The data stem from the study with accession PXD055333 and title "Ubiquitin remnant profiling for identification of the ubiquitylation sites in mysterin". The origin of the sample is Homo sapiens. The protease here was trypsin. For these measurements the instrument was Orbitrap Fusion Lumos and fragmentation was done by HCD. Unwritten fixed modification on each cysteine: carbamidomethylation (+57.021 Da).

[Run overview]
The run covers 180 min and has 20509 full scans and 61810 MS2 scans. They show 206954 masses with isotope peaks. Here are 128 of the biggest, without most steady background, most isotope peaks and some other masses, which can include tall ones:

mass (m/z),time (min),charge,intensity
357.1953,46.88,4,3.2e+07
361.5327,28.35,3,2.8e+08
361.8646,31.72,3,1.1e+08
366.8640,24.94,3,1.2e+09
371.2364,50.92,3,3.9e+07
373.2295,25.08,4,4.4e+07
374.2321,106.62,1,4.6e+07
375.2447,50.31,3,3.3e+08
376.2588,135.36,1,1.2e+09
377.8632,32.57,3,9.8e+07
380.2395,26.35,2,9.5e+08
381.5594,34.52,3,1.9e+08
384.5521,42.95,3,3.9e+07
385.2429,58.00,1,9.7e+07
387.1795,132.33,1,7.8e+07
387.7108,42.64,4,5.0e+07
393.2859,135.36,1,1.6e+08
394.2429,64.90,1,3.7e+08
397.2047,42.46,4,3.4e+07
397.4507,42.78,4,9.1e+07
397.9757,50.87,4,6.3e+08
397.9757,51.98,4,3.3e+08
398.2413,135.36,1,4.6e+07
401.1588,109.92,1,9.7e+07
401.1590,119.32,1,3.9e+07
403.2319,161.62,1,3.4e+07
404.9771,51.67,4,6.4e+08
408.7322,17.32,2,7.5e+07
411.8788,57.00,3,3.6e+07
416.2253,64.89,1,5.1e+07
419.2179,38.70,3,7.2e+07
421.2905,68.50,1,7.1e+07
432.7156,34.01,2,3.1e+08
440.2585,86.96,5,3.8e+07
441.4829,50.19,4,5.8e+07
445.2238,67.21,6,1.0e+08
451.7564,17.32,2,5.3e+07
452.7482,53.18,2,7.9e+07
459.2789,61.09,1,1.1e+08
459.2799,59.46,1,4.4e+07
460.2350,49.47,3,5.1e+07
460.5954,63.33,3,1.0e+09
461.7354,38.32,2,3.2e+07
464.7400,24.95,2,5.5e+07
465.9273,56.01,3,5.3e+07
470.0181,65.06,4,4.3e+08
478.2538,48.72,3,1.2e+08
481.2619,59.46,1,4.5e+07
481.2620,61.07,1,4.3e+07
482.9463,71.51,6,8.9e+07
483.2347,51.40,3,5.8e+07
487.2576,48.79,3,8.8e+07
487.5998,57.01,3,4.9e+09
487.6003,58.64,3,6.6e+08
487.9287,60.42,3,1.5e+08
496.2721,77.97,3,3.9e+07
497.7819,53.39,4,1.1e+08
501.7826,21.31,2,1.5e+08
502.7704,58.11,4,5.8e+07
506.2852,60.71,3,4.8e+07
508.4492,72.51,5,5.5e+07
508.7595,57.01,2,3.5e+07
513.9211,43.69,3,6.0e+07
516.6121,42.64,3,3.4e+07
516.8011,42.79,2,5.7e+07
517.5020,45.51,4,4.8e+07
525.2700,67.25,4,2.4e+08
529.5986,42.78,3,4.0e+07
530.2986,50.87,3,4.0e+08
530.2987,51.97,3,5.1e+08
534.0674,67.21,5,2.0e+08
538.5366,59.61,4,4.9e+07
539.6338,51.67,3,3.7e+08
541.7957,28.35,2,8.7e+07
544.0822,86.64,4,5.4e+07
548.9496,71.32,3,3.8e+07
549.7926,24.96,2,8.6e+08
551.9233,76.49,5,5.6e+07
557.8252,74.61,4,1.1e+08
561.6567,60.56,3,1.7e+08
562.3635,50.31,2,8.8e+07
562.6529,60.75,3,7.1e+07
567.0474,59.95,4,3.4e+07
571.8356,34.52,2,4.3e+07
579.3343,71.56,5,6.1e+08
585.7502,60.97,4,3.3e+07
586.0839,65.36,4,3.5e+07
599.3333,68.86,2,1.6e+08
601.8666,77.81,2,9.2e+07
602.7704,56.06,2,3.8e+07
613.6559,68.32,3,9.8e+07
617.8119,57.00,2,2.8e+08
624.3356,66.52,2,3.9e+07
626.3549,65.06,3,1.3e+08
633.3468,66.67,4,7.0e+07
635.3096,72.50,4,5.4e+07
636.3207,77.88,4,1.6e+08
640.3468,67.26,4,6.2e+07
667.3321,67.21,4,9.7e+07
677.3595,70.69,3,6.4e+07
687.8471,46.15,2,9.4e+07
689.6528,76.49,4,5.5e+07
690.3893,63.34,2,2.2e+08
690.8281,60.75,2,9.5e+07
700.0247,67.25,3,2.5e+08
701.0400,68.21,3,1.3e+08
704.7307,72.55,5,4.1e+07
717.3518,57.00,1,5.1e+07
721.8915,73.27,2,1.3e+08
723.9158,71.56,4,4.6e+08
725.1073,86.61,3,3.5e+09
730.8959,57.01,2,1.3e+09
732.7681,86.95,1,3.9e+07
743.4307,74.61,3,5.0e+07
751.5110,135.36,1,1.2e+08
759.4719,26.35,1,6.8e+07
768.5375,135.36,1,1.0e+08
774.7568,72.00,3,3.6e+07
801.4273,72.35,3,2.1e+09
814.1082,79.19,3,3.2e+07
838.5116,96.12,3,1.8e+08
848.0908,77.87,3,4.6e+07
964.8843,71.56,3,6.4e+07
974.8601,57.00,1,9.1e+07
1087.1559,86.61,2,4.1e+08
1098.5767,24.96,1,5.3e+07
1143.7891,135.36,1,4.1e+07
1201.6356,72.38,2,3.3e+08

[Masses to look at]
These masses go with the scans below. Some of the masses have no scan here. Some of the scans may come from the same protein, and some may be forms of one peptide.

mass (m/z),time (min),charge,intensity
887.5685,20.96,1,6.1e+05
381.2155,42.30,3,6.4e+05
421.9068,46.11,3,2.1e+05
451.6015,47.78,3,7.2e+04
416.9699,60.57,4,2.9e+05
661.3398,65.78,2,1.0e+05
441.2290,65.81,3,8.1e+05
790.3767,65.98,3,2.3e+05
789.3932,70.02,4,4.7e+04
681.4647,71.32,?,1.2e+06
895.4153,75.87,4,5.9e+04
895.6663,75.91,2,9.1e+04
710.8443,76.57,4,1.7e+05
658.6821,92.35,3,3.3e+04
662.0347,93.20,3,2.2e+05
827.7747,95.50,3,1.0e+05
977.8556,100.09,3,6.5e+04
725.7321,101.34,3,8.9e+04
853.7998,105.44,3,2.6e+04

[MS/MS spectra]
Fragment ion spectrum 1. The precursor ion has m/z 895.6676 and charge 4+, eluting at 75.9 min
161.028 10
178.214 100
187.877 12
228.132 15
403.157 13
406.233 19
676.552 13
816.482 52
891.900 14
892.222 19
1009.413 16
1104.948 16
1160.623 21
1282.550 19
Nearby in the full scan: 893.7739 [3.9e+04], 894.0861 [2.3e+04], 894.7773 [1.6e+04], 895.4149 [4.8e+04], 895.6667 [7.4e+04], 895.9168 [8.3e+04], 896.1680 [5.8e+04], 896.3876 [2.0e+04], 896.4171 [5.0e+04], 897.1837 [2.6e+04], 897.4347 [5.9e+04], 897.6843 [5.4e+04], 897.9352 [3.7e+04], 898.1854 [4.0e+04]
Annotation: {"y4": 406.233, "y8": 816.482, "y11 +SEQ": 1160.623, "b2 +IN": 228.132, "b11": 1282.550}
Call: INMPHEDCITALCFCNAEK(gg)SEQPTLVTASK as its M+1 isotope
Match probability: 60%
Alternatives: something unlisted (40%)

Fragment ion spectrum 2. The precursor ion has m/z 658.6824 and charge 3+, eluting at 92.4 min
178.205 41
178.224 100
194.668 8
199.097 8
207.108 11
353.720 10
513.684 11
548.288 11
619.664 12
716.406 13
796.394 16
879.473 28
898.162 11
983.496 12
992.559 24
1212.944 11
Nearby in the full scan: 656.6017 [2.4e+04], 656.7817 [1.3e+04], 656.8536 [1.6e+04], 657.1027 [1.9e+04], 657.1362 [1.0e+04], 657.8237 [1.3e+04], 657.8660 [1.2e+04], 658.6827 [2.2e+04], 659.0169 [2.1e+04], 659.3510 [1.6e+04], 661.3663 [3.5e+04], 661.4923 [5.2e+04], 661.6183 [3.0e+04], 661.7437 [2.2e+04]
Annotation: {"y5": 548.288, "y7 +TF": 796.394, "b6": 716.406, "b7 +Y": 879.473, "b8 +I": 992.559}
Call: RPVYSLYIWTFGVNMK
Match probability: 90%

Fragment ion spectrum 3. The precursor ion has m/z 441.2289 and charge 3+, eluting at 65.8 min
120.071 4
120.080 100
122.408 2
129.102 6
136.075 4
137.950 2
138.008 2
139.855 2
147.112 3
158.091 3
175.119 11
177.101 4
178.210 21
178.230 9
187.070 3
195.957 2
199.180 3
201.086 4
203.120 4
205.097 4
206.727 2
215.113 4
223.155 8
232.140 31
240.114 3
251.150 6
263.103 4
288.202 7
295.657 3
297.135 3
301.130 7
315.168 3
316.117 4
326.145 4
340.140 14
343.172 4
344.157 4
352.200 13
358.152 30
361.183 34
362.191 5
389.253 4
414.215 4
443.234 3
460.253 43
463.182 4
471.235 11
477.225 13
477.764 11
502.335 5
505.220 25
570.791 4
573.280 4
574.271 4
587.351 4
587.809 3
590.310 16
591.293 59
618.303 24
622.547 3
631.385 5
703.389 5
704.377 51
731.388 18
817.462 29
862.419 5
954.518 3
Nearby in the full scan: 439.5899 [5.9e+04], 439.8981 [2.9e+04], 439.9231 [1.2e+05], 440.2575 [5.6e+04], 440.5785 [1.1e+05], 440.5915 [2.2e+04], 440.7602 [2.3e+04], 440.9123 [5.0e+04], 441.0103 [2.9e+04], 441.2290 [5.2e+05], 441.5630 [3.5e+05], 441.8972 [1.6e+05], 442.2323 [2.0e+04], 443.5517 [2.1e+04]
Annotation: {"y1 +R": 175.119, "y2 +G": 232.140, "y3 +E": 361.183, "y4 +V": 460.253, "y5 +M": 591.293, "y6 +I": 704.377, "y7 +I": 817.462, "y8 +H": 954.518, "y8(2+)": 477.764, "y10(2+) +GY": 587.809, "b2 +FG": 205.097, "b4 +YH": 505.220, "b5 +I": 618.303, "b6 +I": 731.388, "y1-NH3": 158.091, "y2-NH3": 215.113, "y3-H2O": 343.172, "y3-NH3": 344.157, "y5-H2O": 573.280, "y5-NH3": 574.271, "a2": 177.101, "a4": 477.225, "a5": 590.310, "a6": 703.389, "int. EG": 187.070, "int. HI-CO": 223.155, "int. HI": 251.150, "int. YH": 301.130, "int. GYH": 358.152, "int. YHI": 414.215, "int. GYHI": 471.235, "immonium F": 120.080, "immonium Y": 136.075}
Call: FGYHIIMVEGR
Match probability: 99%

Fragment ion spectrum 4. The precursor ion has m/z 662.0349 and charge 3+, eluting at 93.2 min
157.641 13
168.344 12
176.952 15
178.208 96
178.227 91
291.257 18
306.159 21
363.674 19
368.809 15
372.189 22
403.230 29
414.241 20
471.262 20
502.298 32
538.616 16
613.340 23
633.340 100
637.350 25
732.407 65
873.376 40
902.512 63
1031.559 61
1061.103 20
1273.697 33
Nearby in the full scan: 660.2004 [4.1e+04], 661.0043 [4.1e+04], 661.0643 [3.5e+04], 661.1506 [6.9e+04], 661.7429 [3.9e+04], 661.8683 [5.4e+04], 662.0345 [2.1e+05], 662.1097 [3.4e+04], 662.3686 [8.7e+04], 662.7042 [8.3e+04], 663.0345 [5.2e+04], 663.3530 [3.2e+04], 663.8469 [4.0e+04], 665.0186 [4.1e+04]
Annotation: {"y3 +EVR": 403.230, "y4 +V": 502.298, "y5 +M": 633.340, "y6 +V": 732.407, "y8 +GL": 902.512, "y9 +E": 1031.559, "y10 +K(gg)": 1273.697, "y10(2+)": 637.350, "y7-H2O(2+)": 414.241, "int. K(gg)E": 372.189}
Call: GDVGLGLVK(gg)EGLVMVEVR
Match probability: 90%

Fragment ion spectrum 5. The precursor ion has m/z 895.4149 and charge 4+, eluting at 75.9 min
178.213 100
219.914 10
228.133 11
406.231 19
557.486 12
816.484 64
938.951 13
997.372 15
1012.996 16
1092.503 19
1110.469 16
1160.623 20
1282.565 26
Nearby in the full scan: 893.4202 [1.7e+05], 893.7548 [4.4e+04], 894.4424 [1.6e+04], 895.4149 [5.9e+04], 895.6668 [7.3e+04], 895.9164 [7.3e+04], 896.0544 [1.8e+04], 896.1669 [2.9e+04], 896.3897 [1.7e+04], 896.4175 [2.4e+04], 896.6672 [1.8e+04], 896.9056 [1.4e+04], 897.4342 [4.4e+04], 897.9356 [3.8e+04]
Annotation: {"y4": 406.231, "y8": 816.484, "y11 +SEQ": 1160.623, "y16(2+)": 938.951, "y18(2+) +CF": 1092.503, "b2 +IN": 228.133, "b8": 997.372, "b9 +I": 1110.469, "b11 +TA": 1282.565}
Call: INMPHEDCITALCFCNAEK(gg)SEQPTLVTASK
Match probability: 90%

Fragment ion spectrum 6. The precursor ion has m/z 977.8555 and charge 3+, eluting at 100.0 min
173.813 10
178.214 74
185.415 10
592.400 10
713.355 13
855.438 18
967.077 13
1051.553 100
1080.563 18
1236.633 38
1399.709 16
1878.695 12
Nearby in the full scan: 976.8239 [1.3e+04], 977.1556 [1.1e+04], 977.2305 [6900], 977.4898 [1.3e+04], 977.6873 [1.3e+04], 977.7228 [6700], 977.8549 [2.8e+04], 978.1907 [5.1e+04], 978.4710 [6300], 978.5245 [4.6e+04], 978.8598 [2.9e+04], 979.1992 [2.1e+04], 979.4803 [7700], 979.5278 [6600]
Annotation: {"y7": 713.355, "y9 +AA": 855.438, "y11 +PV": 1051.553, "y13 +GQ": 1236.633, "y14 +Y": 1399.709}
Call: FAK(gg)NFLPILFNLYGQPVAAGDTPAPR
Match probability: 60%
Alternatives: something unlisted (40%)

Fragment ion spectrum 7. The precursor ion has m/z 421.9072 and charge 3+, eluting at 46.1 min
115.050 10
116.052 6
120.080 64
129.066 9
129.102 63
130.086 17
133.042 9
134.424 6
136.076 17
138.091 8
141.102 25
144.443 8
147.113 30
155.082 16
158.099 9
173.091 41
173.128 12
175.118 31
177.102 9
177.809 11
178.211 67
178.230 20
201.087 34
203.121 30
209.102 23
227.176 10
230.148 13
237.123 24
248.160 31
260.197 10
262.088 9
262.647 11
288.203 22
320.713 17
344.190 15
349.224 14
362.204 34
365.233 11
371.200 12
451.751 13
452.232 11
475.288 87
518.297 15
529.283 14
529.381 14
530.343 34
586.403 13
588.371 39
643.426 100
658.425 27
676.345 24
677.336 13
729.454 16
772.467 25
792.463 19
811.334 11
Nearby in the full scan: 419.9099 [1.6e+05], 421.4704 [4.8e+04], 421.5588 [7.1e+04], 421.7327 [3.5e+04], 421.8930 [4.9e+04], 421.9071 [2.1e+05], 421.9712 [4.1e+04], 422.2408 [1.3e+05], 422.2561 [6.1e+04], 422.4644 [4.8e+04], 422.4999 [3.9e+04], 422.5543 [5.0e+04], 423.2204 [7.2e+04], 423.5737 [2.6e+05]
Annotation: {"y1 +K": 147.113, "y2 +T": 248.160, "y3 +N": 362.204, "y4 +L": 475.288, "y5 +I": 588.371, "y7 +GF": 792.463, "b2 +K(gg)T": 344.190, "b4 +QG": 529.283, "b5 +F": 676.345, "b7(2+) +IL": 451.751, "y1-H2O": 129.102, "y1-NH3": 130.086, "y2-H2O": 230.148, "y3-NH3(2+)": 173.091, "immonium F": 120.080}
Call: K(gg)TQGFILNTK
Match probability: 99%

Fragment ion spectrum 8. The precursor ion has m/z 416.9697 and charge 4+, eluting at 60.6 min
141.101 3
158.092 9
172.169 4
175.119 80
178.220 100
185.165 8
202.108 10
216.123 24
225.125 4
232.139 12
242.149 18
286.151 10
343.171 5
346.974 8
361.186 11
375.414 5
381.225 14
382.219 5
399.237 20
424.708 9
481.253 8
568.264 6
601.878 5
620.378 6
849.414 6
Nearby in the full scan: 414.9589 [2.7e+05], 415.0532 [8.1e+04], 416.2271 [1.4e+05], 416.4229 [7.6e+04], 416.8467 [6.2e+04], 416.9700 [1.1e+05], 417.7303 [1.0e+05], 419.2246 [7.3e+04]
Compared with scan 3, the neutral mass is about 343.18 Da heavier. The peaks in common include that scan's y1, y2 and y3.
Annotation: {"y1 +R": 175.119, "y2 +G": 232.139, "y3 +E": 361.186, "b6(2+)": 424.708, "b7(2+) +I": 481.253, "y1-NH3": 158.092, "y3-H2O": 343.171}
Call: TK(gg)FGYHIIMVEGR
Match probability: 65%
Alternatives: something unlisted (35%)

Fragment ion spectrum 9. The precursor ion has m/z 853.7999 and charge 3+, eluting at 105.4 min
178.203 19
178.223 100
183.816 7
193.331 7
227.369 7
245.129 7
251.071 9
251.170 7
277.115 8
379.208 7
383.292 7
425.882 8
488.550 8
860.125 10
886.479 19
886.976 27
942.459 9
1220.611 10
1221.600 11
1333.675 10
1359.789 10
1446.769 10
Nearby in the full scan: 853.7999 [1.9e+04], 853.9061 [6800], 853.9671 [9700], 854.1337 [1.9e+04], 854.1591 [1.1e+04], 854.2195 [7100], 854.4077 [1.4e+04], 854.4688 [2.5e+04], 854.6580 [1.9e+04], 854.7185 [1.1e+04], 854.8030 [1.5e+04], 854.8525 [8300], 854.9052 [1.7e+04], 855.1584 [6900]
Annotation: {"y10": 1220.611, "y11 +L": 1333.675, "y12 +I": 1446.769, "y15(2+) +PEV": 886.479, "b2 +EF": 277.115, "y15(2+) iso1": 886.976}
Call: EFITALIPEVILCTK(gg)EVSVGAR
Match probability: 60%
Alternatives: something unlisted (40%)

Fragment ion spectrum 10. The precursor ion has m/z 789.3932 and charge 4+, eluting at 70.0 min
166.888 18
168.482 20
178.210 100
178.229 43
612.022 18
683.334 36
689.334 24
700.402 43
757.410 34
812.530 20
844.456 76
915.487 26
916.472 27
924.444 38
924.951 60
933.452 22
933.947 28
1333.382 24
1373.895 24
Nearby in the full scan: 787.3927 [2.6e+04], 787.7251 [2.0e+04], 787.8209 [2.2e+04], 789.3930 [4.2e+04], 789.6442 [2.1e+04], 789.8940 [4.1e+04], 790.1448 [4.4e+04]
Annotation: {"y7": 700.402, "y8 +G": 757.410, "y9 +S": 844.456, "y10 +A": 915.487, "b16(2+)": 933.452, "b18(3+) +VT": 689.334, "b16-H2O(2+)": 924.444, "b16-NH3(2+)": 924.951, "b16(2+) iso1": 933.947}
Call: EILK(gg)ECVAPHMADIGSVTSSASGPAQSVAK
Match probability: 60%
Alternatives: something unlisted (40%)

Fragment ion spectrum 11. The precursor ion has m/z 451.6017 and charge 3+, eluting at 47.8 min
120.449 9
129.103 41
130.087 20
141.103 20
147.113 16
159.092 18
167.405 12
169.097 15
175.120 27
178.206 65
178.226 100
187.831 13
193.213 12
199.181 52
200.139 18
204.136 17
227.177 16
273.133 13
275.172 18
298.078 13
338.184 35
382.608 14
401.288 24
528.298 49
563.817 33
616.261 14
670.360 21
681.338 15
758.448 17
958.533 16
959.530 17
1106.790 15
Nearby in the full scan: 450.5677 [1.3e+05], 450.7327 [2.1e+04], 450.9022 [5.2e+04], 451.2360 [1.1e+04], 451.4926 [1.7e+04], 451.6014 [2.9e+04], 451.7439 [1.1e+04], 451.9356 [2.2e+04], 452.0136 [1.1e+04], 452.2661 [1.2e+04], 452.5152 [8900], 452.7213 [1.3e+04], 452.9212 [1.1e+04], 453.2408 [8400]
Annotation: {"y1 +K": 147.113, "y2 +G": 204.136, "y3 +A": 275.172, "y6 +QK(gg)I": 758.448, "y8 +AE": 958.533, "y9(2+) +P": 528.298, "y10(2+) +A": 563.817, "b2 +II": 227.177, "y1-H2O": 129.103, "y1-NH3": 130.087, "a2": 199.181, "y8 iso1": 959.530}
Call: IIAPAEQK(gg)IAGK
Match probability: 99%

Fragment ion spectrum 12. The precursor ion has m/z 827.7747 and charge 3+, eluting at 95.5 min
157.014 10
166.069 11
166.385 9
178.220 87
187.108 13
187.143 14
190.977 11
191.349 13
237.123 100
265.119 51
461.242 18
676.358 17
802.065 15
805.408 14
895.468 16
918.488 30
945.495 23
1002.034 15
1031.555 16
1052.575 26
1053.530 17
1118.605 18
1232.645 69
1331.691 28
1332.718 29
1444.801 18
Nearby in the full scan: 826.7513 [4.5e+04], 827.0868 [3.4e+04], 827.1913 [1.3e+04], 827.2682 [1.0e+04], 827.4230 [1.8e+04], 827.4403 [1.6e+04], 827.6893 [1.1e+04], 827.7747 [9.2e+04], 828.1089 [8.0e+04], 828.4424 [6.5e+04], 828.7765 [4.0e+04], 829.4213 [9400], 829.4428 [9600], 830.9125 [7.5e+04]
Annotation: {"y5": 676.358, "y6 +E": 805.408, "y7 +L": 918.488, "y9 +SL": 1118.605, "y10 +N": 1232.645, "y12 +LV": 1444.801, "y16(2+)": 945.495, "y17(2+) +I": 1002.034, "y18(2+) +T": 1052.575, "b2 +TY": 265.119, "b4-H2O": 461.242, "a2": 237.123}
Call: TYLTITDTQLVNSLLEK(gg)ASEK
Match probability: 95%

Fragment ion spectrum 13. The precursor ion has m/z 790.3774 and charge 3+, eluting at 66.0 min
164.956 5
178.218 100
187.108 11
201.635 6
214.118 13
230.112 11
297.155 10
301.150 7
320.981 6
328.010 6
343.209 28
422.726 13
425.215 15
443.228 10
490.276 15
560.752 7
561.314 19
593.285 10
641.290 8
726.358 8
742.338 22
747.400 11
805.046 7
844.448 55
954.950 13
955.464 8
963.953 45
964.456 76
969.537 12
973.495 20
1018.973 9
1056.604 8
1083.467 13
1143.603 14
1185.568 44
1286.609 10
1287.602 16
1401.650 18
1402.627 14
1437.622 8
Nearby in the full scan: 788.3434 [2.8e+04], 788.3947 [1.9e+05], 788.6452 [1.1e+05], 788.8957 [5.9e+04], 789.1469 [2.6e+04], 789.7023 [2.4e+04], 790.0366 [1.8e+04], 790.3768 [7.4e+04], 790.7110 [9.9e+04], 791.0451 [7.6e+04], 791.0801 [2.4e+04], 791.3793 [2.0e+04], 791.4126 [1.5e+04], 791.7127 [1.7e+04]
Annotation: {"y3 +PAR": 343.209, "y4 +F": 490.276, "y5 +A": 561.314, "y6 +W": 747.400, "y7 +P": 844.448, "y7(2+)": 422.726, "y8 +E": 973.495, "y10 +PD": 1185.568, "y10(2+)": 593.285, "y11 +T": 1286.609, "y12 +D": 1401.650, "y16(2+)": 963.953, "b3 +AAA": 214.118, "b5 +TQ": 443.228, "y8-H2O": 955.464, "y16-H2O(2+)": 954.950, "y17-H2O(2+)": 1018.973, "b4-H2O": 297.155, "b5-H2O": 425.215, "int. TQ": 230.112, "int. ATQ": 301.150, "int. PDAK(gg)D": 641.290, "int. PDAK(gg)DT": 742.338, "y16(2+) iso1": 964.456, "y11 iso1": 1287.602}
Call: AAATQPDAK(gg)DTPDEPWAFPAR
Match probability: 99%

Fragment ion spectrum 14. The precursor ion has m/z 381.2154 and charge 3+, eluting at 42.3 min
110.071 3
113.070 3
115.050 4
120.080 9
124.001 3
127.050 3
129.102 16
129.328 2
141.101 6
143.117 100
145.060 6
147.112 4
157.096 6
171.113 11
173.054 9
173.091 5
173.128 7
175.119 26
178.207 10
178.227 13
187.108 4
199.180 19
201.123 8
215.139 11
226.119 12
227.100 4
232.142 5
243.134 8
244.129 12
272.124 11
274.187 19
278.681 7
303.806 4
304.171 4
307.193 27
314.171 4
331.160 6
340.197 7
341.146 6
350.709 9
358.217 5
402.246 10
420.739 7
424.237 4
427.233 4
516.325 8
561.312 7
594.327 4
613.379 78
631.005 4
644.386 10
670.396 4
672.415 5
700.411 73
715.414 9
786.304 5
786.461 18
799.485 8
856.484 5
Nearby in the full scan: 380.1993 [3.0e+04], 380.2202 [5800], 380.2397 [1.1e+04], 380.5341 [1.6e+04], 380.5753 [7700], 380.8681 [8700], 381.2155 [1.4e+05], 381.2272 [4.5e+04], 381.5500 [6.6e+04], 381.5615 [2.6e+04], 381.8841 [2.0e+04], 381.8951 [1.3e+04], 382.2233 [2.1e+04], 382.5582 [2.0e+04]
Annotation: none made
Call: unknown

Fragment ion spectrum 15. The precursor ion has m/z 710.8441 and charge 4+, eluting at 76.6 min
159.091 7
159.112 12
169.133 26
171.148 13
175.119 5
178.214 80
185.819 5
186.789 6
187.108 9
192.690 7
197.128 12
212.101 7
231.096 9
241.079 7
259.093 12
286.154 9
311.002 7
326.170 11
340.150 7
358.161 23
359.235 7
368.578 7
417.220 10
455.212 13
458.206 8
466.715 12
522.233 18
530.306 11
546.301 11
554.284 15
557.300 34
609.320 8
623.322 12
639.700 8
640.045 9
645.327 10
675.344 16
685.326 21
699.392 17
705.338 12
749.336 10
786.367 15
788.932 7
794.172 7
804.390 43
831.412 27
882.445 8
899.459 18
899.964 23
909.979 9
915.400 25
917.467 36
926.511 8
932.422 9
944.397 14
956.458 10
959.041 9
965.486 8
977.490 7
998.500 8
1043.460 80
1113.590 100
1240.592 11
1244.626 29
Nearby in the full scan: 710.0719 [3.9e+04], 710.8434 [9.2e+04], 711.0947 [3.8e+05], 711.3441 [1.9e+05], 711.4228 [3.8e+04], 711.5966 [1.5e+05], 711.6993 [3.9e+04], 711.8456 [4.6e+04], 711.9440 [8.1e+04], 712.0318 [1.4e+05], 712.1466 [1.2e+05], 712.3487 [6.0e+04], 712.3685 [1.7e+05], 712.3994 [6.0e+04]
Annotation: {"y1 +R": 175.119, "y3 +K(gg)E": 546.301, "y4 +E": 675.344, "y5 +E": 804.390, "y6 +L": 917.467, "y8 +PV": 1113.590, "y8(2+)": 557.300, "y9 +M": 1244.626, "y14(2+)": 899.459, "b2 +VW": 286.154, "b6": 786.367, "b7 +E": 915.400, "b7(2+)": 458.206, "b8 +Q": 1043.460, "b8(2+)": 522.233, "b12(2+)": 749.336, "int. PV-CO": 169.133, "int. PV": 197.128, "int. EE-CO": 231.096, "int. EE": 259.093, "int. PVE": 326.170, "int. VEE-H2O": 340.150, "int. VEE": 358.161, "int. PVEE": 455.212, "int. PVEEV": 554.284, "int. PVEEVM": 685.326, "immonium W": 159.091, "y14(2+) iso1": 899.964}
Call: VWAHYEEQPVEEVMPVLEEK(gg)ER
Match probability: 99%

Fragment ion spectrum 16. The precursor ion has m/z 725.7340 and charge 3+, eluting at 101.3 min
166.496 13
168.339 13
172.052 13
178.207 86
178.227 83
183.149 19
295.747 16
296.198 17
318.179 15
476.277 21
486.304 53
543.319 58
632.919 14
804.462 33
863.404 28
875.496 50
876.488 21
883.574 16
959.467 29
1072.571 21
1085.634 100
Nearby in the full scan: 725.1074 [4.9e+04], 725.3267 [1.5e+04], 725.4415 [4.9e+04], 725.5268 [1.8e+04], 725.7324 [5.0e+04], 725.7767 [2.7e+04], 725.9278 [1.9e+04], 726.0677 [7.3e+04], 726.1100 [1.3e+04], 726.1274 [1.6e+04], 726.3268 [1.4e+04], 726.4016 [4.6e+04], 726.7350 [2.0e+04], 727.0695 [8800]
Annotation: {"y3 +K(gg)SK": 476.277, "y6 +NTL": 804.462, "y7 +A": 875.496, "y9 +PL": 1085.634, "y9(2+)": 543.319, "b3 +LGF": 318.179, "b8-H2O": 959.467, "b9-H2O": 1072.571}
Call: LGFFTTYFLPLANTLK(gg)SK
Match probability: 85%
Alternatives: something unlisted (15%)

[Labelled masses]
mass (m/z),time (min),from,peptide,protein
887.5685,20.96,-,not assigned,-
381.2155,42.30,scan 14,not assigned,-
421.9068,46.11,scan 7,K(gg)TQGFILNTK,WDR75
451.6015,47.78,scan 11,IIAPAEQK(gg)IAGK,DYNC2H1
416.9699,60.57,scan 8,TK(gg)FGYHIIMVEGR (uncertain),"PIN4, if the peptide is right"
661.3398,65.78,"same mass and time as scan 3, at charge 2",FGYHIIMVEGR,PIN4
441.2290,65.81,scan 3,FGYHIIMVEGR,PIN4
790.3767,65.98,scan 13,AAATQPDAK(gg)DTPDEPWAFPAR,SND1
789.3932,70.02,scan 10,EILK(gg)ECVAPHMADIGSVTSSASGPAQSVAK (uncertain),"RRP12, if the peptide is right"
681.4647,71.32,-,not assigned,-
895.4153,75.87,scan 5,INMPHEDCITALCFCNAEK(gg)SEQPTLVTASK,WDR75
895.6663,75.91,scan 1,INMPHEDCITALCFCNAEK(gg)SEQPTLVTASK as its M+1 isotope (uncertain),"WDR75, if the peptide is right"
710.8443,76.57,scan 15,VWAHYEEQPVEEVMPVLEEK(gg)ER,SND1
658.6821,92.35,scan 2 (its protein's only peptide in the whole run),RPVYSLYIWTFGVNMK,PISD (rests on one peptide)
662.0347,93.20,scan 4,GDVGLGLVK(gg)EGLVMVEVR,SND1
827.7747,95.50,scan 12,TYLTITDTQLVNSLLEK(gg)ASEK,RRP12
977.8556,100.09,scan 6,FAK(gg)NFLPILFNLYGQPVAAGDTPAPR (uncertain),"RRP12, if the peptide is right"
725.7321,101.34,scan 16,LGFFTTYFLPLANTLK(gg)SK,RRP12
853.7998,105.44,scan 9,EFITALIPEVILCTK(gg)EVSVGAR (uncertain),"RRP12, if the peptide is right"

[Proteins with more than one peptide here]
- Scans 4, 13 and 15: 3 peptides of Staphylococcal nuclease domain-containing protein 1 (SND1, Q7KZF4). These scans cover residues 63-83, 657-678 and 849-866 of its 910 residues.
- Scans 5 and 7: 2 peptides of WD repeat-containing protein 75 (WDR75, Q8IWA0). These scans cover residues 427-466 of its 830 residues. Scan 1 may belong here too.
- Scans 12 and 16: 2 peptides of RRP12-like protein (RRP12, Q5JTH9). These scans cover residues 582-599 and 719-739 of its 1297 residues. Scans 6, 9 and 10 may belong here too.